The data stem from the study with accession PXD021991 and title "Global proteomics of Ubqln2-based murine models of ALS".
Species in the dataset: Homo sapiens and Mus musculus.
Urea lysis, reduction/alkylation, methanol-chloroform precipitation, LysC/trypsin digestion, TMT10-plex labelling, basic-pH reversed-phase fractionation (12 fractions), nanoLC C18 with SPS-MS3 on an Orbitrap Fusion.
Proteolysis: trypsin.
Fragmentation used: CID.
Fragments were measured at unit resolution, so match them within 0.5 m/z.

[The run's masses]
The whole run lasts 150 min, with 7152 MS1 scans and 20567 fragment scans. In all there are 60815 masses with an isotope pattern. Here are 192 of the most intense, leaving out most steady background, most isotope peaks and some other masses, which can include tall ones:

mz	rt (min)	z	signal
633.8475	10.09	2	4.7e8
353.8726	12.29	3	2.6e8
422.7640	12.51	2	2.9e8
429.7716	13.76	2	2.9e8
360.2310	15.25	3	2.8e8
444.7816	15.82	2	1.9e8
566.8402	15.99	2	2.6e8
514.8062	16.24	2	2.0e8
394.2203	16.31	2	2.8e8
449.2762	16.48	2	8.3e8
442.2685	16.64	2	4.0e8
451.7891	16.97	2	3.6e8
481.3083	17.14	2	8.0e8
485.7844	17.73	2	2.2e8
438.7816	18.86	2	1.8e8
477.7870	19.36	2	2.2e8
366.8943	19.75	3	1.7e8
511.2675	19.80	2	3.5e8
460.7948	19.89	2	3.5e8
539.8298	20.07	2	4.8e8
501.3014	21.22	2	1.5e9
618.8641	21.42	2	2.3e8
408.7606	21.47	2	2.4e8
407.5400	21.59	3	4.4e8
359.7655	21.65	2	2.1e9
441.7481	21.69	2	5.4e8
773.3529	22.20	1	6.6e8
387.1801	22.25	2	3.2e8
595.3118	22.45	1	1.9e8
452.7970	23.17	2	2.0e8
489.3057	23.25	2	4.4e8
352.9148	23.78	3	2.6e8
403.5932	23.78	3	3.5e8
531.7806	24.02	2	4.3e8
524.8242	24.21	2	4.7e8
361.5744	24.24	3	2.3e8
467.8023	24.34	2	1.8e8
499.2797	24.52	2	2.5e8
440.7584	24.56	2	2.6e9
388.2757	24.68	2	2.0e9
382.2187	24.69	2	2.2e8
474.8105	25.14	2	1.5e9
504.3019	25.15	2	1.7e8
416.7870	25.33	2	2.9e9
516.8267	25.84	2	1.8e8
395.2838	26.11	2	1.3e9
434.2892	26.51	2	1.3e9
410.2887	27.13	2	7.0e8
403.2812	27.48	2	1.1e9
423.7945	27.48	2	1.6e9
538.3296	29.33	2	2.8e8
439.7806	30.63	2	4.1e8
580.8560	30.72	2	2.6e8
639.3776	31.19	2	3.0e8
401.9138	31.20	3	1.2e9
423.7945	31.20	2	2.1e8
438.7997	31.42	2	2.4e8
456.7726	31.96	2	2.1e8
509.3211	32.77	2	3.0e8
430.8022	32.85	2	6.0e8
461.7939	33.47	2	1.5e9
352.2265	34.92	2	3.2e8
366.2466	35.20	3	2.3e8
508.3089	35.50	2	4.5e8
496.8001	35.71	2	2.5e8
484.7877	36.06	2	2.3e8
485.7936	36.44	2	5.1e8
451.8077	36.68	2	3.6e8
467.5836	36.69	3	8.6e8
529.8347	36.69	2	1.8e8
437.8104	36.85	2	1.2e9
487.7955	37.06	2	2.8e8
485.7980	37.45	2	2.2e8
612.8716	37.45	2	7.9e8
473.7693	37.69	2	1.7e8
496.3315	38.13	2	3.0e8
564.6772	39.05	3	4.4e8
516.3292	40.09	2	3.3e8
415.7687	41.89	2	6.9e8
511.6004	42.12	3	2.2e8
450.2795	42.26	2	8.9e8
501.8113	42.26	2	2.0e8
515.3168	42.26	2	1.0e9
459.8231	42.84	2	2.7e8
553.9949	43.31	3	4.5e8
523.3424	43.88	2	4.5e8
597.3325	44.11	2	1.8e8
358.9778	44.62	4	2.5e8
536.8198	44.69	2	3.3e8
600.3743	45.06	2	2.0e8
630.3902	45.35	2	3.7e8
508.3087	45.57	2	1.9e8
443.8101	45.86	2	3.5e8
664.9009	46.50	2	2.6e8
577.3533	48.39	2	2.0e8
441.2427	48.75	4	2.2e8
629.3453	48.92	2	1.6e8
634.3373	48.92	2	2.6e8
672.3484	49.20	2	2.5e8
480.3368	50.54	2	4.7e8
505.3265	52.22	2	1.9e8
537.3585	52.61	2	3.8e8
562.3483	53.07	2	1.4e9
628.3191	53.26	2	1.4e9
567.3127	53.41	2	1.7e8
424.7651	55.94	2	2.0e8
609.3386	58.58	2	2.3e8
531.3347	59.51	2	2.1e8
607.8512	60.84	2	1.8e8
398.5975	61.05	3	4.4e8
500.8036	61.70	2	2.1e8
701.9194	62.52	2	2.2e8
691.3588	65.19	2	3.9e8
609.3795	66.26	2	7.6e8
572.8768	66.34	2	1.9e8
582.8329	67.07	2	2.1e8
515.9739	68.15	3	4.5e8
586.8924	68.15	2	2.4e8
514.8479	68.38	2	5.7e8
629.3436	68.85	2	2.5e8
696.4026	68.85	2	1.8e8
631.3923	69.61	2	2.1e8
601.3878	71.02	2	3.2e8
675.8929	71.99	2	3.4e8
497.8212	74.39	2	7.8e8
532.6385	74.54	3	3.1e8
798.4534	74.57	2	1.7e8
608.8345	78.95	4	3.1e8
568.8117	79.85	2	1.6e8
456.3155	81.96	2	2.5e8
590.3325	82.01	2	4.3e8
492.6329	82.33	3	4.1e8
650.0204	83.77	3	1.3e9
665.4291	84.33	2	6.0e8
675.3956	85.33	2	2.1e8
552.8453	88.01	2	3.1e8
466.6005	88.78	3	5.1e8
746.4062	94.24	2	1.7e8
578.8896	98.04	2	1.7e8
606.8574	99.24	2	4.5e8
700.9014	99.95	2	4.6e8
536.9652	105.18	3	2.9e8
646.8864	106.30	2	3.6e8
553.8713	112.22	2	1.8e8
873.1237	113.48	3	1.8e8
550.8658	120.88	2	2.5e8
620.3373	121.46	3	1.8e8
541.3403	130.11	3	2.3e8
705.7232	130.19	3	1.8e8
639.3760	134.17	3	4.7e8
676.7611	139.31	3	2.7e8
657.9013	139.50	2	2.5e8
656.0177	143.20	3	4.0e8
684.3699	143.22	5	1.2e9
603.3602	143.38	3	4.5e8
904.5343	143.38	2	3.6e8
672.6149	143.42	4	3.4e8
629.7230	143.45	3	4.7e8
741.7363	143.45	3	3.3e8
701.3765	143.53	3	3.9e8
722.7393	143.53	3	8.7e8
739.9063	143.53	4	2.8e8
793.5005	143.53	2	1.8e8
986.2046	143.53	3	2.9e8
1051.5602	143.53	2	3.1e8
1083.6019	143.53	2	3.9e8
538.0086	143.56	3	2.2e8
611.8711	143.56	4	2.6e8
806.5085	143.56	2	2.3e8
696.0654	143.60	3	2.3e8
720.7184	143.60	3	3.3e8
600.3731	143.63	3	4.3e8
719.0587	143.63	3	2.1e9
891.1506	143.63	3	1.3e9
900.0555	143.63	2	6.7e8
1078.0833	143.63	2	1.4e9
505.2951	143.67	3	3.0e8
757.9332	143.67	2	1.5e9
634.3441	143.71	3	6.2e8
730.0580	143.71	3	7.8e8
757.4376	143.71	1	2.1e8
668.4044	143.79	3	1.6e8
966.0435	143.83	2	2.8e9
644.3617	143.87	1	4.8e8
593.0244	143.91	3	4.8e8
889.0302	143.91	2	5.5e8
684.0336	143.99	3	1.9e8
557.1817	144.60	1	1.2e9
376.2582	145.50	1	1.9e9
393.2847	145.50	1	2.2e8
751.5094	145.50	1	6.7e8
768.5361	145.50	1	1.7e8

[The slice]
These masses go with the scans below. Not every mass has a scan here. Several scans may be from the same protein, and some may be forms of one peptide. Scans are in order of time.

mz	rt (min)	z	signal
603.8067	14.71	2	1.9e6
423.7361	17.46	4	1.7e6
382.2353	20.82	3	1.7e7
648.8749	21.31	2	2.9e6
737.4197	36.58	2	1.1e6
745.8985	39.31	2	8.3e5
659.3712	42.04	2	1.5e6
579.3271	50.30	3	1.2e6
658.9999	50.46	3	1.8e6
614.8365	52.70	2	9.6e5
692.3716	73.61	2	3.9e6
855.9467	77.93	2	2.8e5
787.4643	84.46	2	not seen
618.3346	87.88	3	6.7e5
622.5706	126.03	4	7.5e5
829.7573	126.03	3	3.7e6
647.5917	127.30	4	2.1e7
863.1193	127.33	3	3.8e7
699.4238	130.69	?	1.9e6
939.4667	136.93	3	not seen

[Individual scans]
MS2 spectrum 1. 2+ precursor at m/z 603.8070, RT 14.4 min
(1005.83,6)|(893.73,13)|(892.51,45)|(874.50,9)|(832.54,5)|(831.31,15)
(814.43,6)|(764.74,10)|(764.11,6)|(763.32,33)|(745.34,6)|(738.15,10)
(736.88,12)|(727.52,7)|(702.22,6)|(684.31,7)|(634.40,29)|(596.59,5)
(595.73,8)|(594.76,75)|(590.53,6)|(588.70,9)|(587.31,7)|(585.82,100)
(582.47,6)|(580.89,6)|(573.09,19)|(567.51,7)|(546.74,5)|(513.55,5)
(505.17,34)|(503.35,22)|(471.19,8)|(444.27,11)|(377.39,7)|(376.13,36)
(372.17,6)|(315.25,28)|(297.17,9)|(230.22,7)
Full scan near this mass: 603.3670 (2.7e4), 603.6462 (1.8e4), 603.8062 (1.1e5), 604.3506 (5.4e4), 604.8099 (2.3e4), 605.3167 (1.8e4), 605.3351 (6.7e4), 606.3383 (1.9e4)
Peak identities: 376.13 -> y1; 505.17 -> y2; 634.40 -> y3; 763.32 -> y4; 892.51 -> y5; 503.35 -> y6(2+); 546.74 -> y7(2+); 315.25 -> b3; 444.27 -> b4; 573.09 -> b5; 702.22 -> b6; 831.31 -> b7; 745.34 -> y4-H2O; 874.50 -> y5-H2O; 297.17 -> b3-H2O; 684.31 -> b6-H2O; 814.43 -> b7-NH3; 594.76 -> precursor-H2O(2+)
Suggested sequence: NSIEEEEK(+229.16), probability 0.99

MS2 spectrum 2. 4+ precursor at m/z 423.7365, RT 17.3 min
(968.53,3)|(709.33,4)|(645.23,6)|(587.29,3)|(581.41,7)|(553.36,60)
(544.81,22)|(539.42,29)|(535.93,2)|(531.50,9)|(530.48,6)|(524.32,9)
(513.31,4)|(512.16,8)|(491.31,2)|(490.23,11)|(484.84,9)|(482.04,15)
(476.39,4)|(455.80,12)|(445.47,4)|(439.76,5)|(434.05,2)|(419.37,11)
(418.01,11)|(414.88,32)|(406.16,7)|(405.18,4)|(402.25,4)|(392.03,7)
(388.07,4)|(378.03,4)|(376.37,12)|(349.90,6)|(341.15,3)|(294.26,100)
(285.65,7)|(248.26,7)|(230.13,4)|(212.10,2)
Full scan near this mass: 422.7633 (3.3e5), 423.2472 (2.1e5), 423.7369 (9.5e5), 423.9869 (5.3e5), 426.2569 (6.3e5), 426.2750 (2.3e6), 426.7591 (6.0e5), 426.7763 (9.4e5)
Peak identities: 376.37 -> y1; 490.23 -> y2; 587.29 -> y3; 294.26 -> y3(2+); 455.80 -> y6(2+); 524.32 -> y7(2+); 581.41 -> y8(2+); 531.50 -> b3; 645.23 -> b4; 968.53 -> b7; 484.84 -> b7(2+); 553.36 -> b8(2+); 418.01 -> b2 or b6-H2O(2+); 419.37 -> precursor-H2O(4+); 491.31 -> y2 isotope
Suggested sequence: (+229.16)-STLNHADHPNK(+229.16), probability 0.99

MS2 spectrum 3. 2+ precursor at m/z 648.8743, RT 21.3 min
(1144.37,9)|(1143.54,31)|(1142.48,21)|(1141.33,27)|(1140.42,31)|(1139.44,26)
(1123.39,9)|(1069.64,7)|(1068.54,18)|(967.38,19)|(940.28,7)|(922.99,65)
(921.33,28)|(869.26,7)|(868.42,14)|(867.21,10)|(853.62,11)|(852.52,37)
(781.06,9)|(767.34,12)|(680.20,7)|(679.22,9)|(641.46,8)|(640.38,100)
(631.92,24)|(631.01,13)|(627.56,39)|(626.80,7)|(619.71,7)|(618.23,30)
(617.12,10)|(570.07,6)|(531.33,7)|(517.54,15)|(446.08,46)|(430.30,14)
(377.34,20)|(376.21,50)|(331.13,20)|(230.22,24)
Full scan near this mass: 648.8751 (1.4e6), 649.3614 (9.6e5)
Peak identities: 376.21 -> y1; 679.22 -> y4; 867.21 -> y6; 331.13 -> b1; 430.30 -> b2; 531.33 -> b3; 618.23 -> b4; 921.33 -> b7
Suggested sequence: (+229.16)-TVTSSTDK(+229.16), probability 0.95

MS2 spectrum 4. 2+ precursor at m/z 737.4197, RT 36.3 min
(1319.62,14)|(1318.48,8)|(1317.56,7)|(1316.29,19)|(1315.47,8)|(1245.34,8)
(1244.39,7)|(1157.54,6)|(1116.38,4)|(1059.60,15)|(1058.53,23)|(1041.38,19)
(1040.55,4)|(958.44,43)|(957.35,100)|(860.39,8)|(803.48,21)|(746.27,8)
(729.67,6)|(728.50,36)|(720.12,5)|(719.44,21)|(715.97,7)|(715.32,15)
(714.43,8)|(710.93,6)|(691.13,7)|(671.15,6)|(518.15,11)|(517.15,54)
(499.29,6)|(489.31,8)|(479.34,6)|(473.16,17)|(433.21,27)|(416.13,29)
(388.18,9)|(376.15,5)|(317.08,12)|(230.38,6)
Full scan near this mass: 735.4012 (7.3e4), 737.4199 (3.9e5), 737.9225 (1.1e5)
Peak identities: 376.15 -> y1; 433.21 -> y2; 746.27 -> y5; 803.48 -> y6; 860.39 -> y7; 957.35 -> y8; 479.34 -> y8(2+); 1058.53 -> y9; 1157.54 -> y10; 317.08 -> b1; 416.13 -> b2; 517.15 -> b3; 671.15 -> b5; 1041.38 -> b9; 1040.55 -> y9-H2O; 499.29 -> b3-H2O; 388.18 -> a2; 489.31 -> a3; 728.50 -> precursor-H2O(2+); 518.15 -> b3 isotope; 958.44 -> y8 isotope; 1059.60 -> y9 isotope
Suggested sequence: (+229.16)-SVTPGGPSEGK(+229.16), probability 0.99

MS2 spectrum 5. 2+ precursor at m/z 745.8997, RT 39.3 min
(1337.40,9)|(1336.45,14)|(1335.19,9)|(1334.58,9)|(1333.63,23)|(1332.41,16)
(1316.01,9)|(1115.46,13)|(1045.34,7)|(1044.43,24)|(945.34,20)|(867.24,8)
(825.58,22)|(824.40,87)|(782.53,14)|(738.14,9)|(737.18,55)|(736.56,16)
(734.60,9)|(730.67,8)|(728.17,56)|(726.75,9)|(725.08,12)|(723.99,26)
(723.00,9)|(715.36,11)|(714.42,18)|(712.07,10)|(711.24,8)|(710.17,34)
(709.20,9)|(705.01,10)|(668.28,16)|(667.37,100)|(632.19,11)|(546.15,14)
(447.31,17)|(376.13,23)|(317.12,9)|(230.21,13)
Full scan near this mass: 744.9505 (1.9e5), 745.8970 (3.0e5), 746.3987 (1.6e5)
Peak identities: 376.13 -> y1; 447.31 -> y2; 667.37 -> y4; 782.53 -> y5; 945.34 -> y6; 317.12 -> b1; 546.15 -> b3; 709.20 -> b4; 824.40 -> b5; 1044.43 -> b7; 1115.46 -> b8; 737.18 -> precursor-H2O(2+); 668.28 -> y4 isotope; 825.58 -> b5 isotope; 1045.34 -> b7 isotope
Suggested sequence: (+229.16)-STQYDGYAK(+229.16), probability 0.99

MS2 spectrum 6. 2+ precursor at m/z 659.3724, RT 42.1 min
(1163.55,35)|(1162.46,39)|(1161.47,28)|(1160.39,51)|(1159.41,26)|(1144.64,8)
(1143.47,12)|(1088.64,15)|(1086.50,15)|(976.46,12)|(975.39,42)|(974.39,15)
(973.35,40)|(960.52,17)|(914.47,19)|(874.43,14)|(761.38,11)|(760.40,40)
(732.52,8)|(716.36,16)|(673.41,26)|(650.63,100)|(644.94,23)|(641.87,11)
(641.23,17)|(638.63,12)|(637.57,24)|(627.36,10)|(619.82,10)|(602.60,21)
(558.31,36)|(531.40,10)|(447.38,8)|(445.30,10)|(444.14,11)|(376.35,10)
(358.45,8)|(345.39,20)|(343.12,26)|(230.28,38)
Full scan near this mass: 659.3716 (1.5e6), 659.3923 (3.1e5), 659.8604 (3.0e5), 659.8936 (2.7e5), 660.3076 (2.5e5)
Peak identities: 345.39 -> y3; 358.45 -> y6(2+); 874.43 -> y8; 975.39 -> y9; 343.12 -> b1; 444.14 -> b2; 531.40 -> b3; 973.35 -> b7; 1086.50 -> b8; 1143.47 -> b9; 716.36 -> y6 or b5; 650.63 -> precursor-H2O(2+); 974.39 -> b7 isotope; 976.46 -> y9 isotope; 1144.64 -> b9 isotope
Suggested sequence: (+229.16)-LTSANQEIGR, probability 0.99

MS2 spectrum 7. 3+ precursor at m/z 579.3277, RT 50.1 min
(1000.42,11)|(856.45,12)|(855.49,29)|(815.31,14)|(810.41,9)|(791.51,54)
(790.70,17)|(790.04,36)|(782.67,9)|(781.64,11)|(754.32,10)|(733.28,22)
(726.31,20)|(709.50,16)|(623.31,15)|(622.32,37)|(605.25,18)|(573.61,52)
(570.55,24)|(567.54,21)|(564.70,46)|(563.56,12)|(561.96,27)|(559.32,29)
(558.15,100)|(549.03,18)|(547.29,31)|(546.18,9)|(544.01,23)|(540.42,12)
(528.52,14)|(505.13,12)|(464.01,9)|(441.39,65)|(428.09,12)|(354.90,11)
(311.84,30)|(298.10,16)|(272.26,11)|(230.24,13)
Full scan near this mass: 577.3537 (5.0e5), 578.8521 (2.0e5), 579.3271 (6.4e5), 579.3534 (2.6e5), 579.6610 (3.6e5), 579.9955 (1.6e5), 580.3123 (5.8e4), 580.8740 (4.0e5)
Peak identities: 272.26 -> y2; 622.32 -> y5; 311.84 -> y5(2+); 709.50 -> y6; 810.41 -> y7; 441.39 -> y8(2+); 726.31 -> b6; 855.49 -> b7; 464.01 -> b8(2+); 733.28 -> b13(2+); 781.64 -> b14(2+); 605.25 -> y5-NH3; 549.03 -> b10-H2O(2+); 428.09 -> y3 or b7(2+); 558.15 -> b10(2+) or b4; 573.61 -> precursor-H2O(3+); 623.31 -> y5 isotope; 856.45 -> b7 isotope
Suggested sequence: (+229.16)-GLGTPAEATSPPRPR, probability 0.99

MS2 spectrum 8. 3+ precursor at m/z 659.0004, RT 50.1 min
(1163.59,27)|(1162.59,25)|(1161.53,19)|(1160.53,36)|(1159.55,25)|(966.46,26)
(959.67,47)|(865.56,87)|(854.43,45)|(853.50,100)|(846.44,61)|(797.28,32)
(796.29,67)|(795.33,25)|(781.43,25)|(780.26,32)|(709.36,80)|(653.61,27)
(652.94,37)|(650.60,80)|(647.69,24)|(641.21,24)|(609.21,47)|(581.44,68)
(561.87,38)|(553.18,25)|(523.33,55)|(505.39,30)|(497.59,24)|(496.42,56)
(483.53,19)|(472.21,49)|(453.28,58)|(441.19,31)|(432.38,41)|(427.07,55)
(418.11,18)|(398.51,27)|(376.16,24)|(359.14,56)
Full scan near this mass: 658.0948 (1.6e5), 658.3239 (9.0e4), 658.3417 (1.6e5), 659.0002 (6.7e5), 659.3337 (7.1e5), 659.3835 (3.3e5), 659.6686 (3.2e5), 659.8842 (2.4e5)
Peak identities: 796.29 -> y8; 398.51 -> y8(2+); 853.50 -> y9; 427.07 -> y9(2+); 966.46 -> y10; 483.53 -> y10(2+); 505.39 -> b3; 780.26 -> b5; 561.87 -> b8(2+); 1162.59 -> b9-NH3; 581.44 -> b9-H2O(2+); 418.11 -> y4 or b2; 797.28 -> y8 isotope; 854.43 -> y9 isotope
Suggested sequence: (+229.16)-STSFQTQLGPSGHDAGR, probability 0.90

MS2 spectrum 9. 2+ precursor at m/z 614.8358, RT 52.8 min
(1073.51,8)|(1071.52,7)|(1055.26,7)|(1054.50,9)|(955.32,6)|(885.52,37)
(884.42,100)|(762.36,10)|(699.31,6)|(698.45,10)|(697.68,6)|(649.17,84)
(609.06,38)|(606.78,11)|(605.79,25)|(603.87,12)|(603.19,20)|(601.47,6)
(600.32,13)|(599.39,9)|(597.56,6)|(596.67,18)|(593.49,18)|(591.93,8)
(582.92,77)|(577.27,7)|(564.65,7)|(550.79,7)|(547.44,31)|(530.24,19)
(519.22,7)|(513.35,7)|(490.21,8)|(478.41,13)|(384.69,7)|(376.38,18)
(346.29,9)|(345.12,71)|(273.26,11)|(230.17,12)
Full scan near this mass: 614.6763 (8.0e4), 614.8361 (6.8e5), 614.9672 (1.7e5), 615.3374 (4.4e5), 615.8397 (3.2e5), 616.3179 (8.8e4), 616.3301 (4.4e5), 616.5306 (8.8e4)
Peak identities: 530.24 -> y5; 884.42 -> y8; 699.31 -> b4; 955.32 -> b7; 1054.50 -> b8; 513.35 -> y5-NH3; 600.32 -> a3; 345.12 -> y3 or b1; 605.79 -> precursor-H2O(2+); 885.52 -> y8 isotope
Suggested sequence: (+229.16)-DPWAGQAVR, probability 0.99

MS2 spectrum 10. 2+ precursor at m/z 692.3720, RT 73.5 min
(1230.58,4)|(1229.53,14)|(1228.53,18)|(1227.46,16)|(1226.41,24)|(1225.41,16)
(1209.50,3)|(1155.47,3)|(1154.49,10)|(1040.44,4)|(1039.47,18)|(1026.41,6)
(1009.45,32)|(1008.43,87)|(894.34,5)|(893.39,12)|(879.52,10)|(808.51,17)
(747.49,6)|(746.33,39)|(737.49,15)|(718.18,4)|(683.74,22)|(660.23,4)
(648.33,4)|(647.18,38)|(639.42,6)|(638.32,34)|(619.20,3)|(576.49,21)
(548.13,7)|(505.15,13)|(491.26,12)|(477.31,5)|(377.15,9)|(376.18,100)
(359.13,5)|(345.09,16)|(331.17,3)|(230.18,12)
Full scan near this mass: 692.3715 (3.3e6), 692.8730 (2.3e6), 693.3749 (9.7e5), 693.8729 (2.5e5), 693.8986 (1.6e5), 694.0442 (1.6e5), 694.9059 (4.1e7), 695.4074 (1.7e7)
Peak identities: 376.18 -> y1; 491.26 -> y2; 638.32 -> y3; 737.49 -> y4; 808.51 -> y5; 879.52 -> y6; 1039.47 -> y7; 345.09 -> b1; 505.15 -> b2; 647.18 -> b4; 746.33 -> b5; 893.39 -> b6; 1008.43 -> b7; 359.13 -> y1-NH3; 477.31 -> a2; 548.13 -> a3; 619.20 -> a4; 377.15 -> y1 isotope; 639.42 -> y3 isotope; 648.33 -> b4 isotope; 747.49 -> b5 isotope; 894.34 -> b6 isotope; 1009.45 -> b7 isotope; 1040.44 -> y7 isotope
Suggested sequence: (+229.16)-DC(+57.02)AAVFDK(+229.16), probability 0.99

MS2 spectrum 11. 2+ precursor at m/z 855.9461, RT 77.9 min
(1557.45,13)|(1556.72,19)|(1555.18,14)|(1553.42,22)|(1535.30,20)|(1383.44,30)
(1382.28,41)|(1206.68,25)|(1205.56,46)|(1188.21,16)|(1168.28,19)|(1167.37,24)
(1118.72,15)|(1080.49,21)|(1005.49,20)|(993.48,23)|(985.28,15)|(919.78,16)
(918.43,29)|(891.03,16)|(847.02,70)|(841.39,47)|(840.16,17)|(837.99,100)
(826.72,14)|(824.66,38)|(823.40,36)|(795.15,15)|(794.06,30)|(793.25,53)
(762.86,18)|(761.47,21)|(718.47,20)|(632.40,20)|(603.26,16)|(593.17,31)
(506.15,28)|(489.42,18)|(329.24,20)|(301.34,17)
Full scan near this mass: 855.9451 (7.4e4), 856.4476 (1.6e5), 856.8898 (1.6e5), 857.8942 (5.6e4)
Peak identities: 506.15 -> y4; 593.17 -> y5; 793.25 -> y7; 993.48 -> y9; 1080.49 -> y10; 1167.37 -> y11; 1382.28 -> y13; 329.24 -> b1; 718.47 -> b5; 918.43 -> b7; 1005.49 -> b8; 1118.72 -> b9; 1205.56 -> b10; 301.34 -> a1; 603.26 -> a4; 761.47 -> a6; 847.02 -> precursor-H2O(2+); 794.06 -> y7 isotope; 1168.28 -> y11 isotope; 1206.68 -> b10 isotope; 1383.44 -> y13 isotope
Suggested sequence: (+229.16)-VSQSSAESLSPSFR, probability 0.99

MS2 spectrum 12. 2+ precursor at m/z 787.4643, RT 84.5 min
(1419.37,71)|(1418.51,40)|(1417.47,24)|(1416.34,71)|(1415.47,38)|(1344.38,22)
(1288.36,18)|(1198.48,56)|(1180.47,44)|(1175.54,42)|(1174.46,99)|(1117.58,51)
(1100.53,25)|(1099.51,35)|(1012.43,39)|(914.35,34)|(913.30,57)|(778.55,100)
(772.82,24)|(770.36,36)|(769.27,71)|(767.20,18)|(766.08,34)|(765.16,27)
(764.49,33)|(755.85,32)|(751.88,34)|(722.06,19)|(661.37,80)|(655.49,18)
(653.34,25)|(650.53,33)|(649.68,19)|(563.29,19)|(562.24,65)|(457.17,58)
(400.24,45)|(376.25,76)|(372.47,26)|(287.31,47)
Peak identities: 376.25 -> y1; 562.24 -> y3; 661.37 -> y4; 1117.58 -> y8; 1174.46 -> y9; 287.31 -> b1; 400.24 -> b2; 457.17 -> b3; 655.49 -> b5; 913.30 -> b7; 1012.43 -> b8; 1099.51 -> b9; 1198.48 -> b10; 778.55 -> precursor-H2O(2+); 563.29 -> y3 isotope; 914.35 -> b7 isotope; 1100.53 -> b9 isotope; 1175.54 -> y9 isotope
Suggested sequence: (+229.16)-GLGPTEEVSVK(+229.16), probability 0.99

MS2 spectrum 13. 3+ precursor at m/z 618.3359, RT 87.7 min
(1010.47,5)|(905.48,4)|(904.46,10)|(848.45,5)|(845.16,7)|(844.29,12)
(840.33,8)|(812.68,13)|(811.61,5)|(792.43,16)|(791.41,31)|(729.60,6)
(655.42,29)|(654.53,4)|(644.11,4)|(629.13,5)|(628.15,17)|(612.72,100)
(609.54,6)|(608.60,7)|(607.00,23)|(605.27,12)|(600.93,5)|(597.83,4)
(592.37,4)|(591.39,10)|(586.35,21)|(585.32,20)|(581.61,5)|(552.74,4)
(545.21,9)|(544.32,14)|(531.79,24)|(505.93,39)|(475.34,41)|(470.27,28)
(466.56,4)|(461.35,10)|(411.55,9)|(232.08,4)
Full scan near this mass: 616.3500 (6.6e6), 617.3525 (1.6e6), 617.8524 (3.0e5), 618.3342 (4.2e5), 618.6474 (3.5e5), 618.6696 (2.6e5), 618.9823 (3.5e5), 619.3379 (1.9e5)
Peak identities: 232.08 -> y2; 791.41 -> y7; 904.46 -> y8; 607.00 -> y11(2+); 544.32 -> b3; 475.34 -> b7(2+); 531.79 -> b8(2+); 605.27 -> b9(2+); 811.61 -> b13(2+); 840.33 -> b14(2+); 597.83 -> y11-H2O(2+); 612.72 -> precursor-H2O(3+); 792.43 -> y7 isotope; 905.48 -> y8 isotope
Suggested sequence: (+229.16)-QGEPGNHIFVLAEGR, probability 0.99

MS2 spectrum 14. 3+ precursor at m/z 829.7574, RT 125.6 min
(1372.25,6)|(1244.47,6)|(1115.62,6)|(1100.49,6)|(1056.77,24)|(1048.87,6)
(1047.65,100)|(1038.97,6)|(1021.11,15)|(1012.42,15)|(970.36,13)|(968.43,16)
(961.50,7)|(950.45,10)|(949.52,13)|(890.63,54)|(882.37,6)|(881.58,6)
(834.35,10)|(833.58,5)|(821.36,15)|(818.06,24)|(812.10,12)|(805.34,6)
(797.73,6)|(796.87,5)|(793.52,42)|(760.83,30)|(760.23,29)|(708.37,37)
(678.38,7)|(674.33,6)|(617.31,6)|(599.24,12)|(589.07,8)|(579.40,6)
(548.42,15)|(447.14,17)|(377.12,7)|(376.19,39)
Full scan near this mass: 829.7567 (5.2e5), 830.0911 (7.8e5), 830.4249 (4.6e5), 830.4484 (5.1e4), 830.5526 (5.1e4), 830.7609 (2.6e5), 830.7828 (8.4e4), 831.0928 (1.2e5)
Peak identities: 376.19 -> y1; 447.14 -> y2; 548.42 -> y3; 708.37 -> y4; 821.36 -> y5; 968.43 -> y6; 1115.62 -> y7; 617.31 -> b4; 674.33 -> b5; 1100.49 -> b9; 579.40 -> b10(2+); 1244.47 -> b11; 760.83 -> b13(2+); 834.35 -> b14(2+); 890.63 -> b15(2+); 970.36 -> b16(2+); 1021.11 -> b17(2+); 1056.77 -> b18(2+); 599.24 -> b4-H2O; 881.58 -> b15-H2O(2+); 961.50 -> b16-H2O(2+); 1047.65 -> b18-H2O(2+); 1012.42 -> b17-H2O(2+) or b17-NH3(2+); 377.12 -> y1 isotope
Suggested sequence: (+229.16)-MANAGPNTNGSQFFIC(+57.02)TAK(+229.16), probability 0.99

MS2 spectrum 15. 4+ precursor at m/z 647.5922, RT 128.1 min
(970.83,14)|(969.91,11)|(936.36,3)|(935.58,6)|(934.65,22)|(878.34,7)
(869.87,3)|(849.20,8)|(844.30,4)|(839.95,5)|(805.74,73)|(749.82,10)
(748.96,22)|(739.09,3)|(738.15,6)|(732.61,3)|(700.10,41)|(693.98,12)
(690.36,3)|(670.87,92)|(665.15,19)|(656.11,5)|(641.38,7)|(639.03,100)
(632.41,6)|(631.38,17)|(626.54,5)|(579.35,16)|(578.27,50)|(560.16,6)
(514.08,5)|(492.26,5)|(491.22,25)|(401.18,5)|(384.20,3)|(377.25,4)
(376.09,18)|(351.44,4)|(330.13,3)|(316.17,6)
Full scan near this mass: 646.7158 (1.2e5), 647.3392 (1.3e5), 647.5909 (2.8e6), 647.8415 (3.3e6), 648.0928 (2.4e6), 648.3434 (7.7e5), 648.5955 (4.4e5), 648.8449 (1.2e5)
Peak identities: 376.09 -> y1; 491.22 -> y2; 578.27 -> y3; 639.03 -> y10(2+); 844.30 -> b6; 748.96 -> b11(2+); 805.74 -> b12(2+); 934.65 -> b15(2+); 969.91 -> b16(2+); 631.38 -> y4-H2O; 377.25 -> y1 isotope; 492.26 -> y2 isotope; 579.35 -> y3 isotope; 632.41 -> y4-H2O isotope
Suggested sequence: (+229.16)-ITAEEAISHEWISGNAASDK(+229.16), probability 0.99

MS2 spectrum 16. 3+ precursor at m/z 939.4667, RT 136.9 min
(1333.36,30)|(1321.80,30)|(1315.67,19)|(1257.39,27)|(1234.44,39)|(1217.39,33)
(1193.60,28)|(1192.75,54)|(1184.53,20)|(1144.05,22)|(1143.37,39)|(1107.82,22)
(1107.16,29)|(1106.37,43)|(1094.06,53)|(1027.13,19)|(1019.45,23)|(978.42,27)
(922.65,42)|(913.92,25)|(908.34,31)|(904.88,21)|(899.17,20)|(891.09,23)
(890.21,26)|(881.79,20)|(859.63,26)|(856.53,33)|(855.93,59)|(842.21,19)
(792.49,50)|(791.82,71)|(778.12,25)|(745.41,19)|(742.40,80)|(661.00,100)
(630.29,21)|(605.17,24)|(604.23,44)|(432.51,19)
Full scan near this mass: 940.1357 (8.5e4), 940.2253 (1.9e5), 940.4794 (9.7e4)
Peak identities: 630.29 -> y5; 745.41 -> y6; 1019.45 -> y8; 1106.37 -> y9; 1234.44 -> y10; 1333.36 -> y11; 604.23 -> b8(2+); 661.00 -> b9(2+); 742.40 -> b10(2+); 791.82 -> b11(2+); 855.93 -> b12(2+); 1094.06 -> b16(2+); 1143.37 -> b17(2+); 1192.75 -> b18(2+); 1257.39 -> b19(2+); 1321.80 -> b20(2+); 842.21 -> y7-NH3; 1184.53 -> b18-NH3(2+) or b18-H2O(2+)
Suggested sequence: (+229.16)-RDPVAFEYLYVQSC(+57.02)NDVVQER, probability 0.99

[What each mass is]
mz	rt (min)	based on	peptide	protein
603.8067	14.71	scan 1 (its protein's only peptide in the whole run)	NSIEEEEK(+229.16)	Slc2a13 (rests on one peptide)
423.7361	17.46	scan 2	(+229.16)-STLNHADHPNK(+229.16)	Ehbp1
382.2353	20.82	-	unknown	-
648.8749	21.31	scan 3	(+229.16)-TVTSSTDK(+229.16)	Rapgef6
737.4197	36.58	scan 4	(+229.16)-SVTPGGPSEGK(+229.16)	Frmpd4
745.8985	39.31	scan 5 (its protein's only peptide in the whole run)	(+229.16)-STQYDGYAK(+229.16)	Hectd2 (rests on one peptide)
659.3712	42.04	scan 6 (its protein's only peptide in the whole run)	(+229.16)-LTSANQEIGR	Fam184a (rests on one peptide)
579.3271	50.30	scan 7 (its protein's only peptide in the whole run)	(+229.16)-GLGTPAEATSPPRPR	Grik5 (rests on one peptide)
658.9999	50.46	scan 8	(+229.16)-STSFQTQLGPSGHDAGR	Btbd17
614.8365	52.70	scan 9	(+229.16)-DPWAGQAVR	Atg2a
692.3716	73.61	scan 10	(+229.16)-DC(+57.02)AAVFDK(+229.16)	Btbd17
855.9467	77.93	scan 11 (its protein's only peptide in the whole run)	(+229.16)-VSQSSAESLSPSFR	Prag1 (rests on one peptide)
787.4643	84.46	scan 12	(+229.16)-GLGPTEEVSVK(+229.16)	Rapgef6
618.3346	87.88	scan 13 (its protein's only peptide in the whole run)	(+229.16)-QGEPGNHIFVLAEGR	Prkg2 (rests on one peptide)
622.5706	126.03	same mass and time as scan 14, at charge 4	(+229.16)-MANAGPNTNGSQFFIC(+57.02)TAK(+229.16)	Ppia (or a close relative)
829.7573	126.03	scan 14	(+229.16)-MANAGPNTNGSQFFIC(+57.02)TAK(+229.16)	Ppia (or a close relative)
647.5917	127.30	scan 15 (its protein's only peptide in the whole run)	(+229.16)-ITAEEAISHEWISGNAASDK(+229.16)	Camkv (rests on one peptide)
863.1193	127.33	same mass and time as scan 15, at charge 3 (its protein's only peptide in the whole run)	(+229.16)-ITAEEAISHEWISGNAASDK(+229.16)	Camkv (rests on one peptide)
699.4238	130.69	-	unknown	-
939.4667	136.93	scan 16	(+229.16)-RDPVAFEYLYVQSC(+57.02)NDVVQER	Frmpd4

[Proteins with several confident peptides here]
- Scans 3 and 12: 2 peptides of Rap guanine nucleotide exchange factor (GEF) 6 (Rapgef6, Q5NCJ1). These scans cover residues 1219-1229 and 1490-1497 of its 1609 residues.
- Scans 4 and 16: 2 peptides of FERM and PDZ domain-containing protein 4 (Frmpd4, A2AFR3). These scans cover residues 103-113 and 300-320 of its 1320 residues.
- Scans 8 and 10: 2 peptides of BTB/POZ domain-containing protein 17 (Btbd17, Q9DB72). These scans cover residues 111-118 and 336-352 of its 478 residues.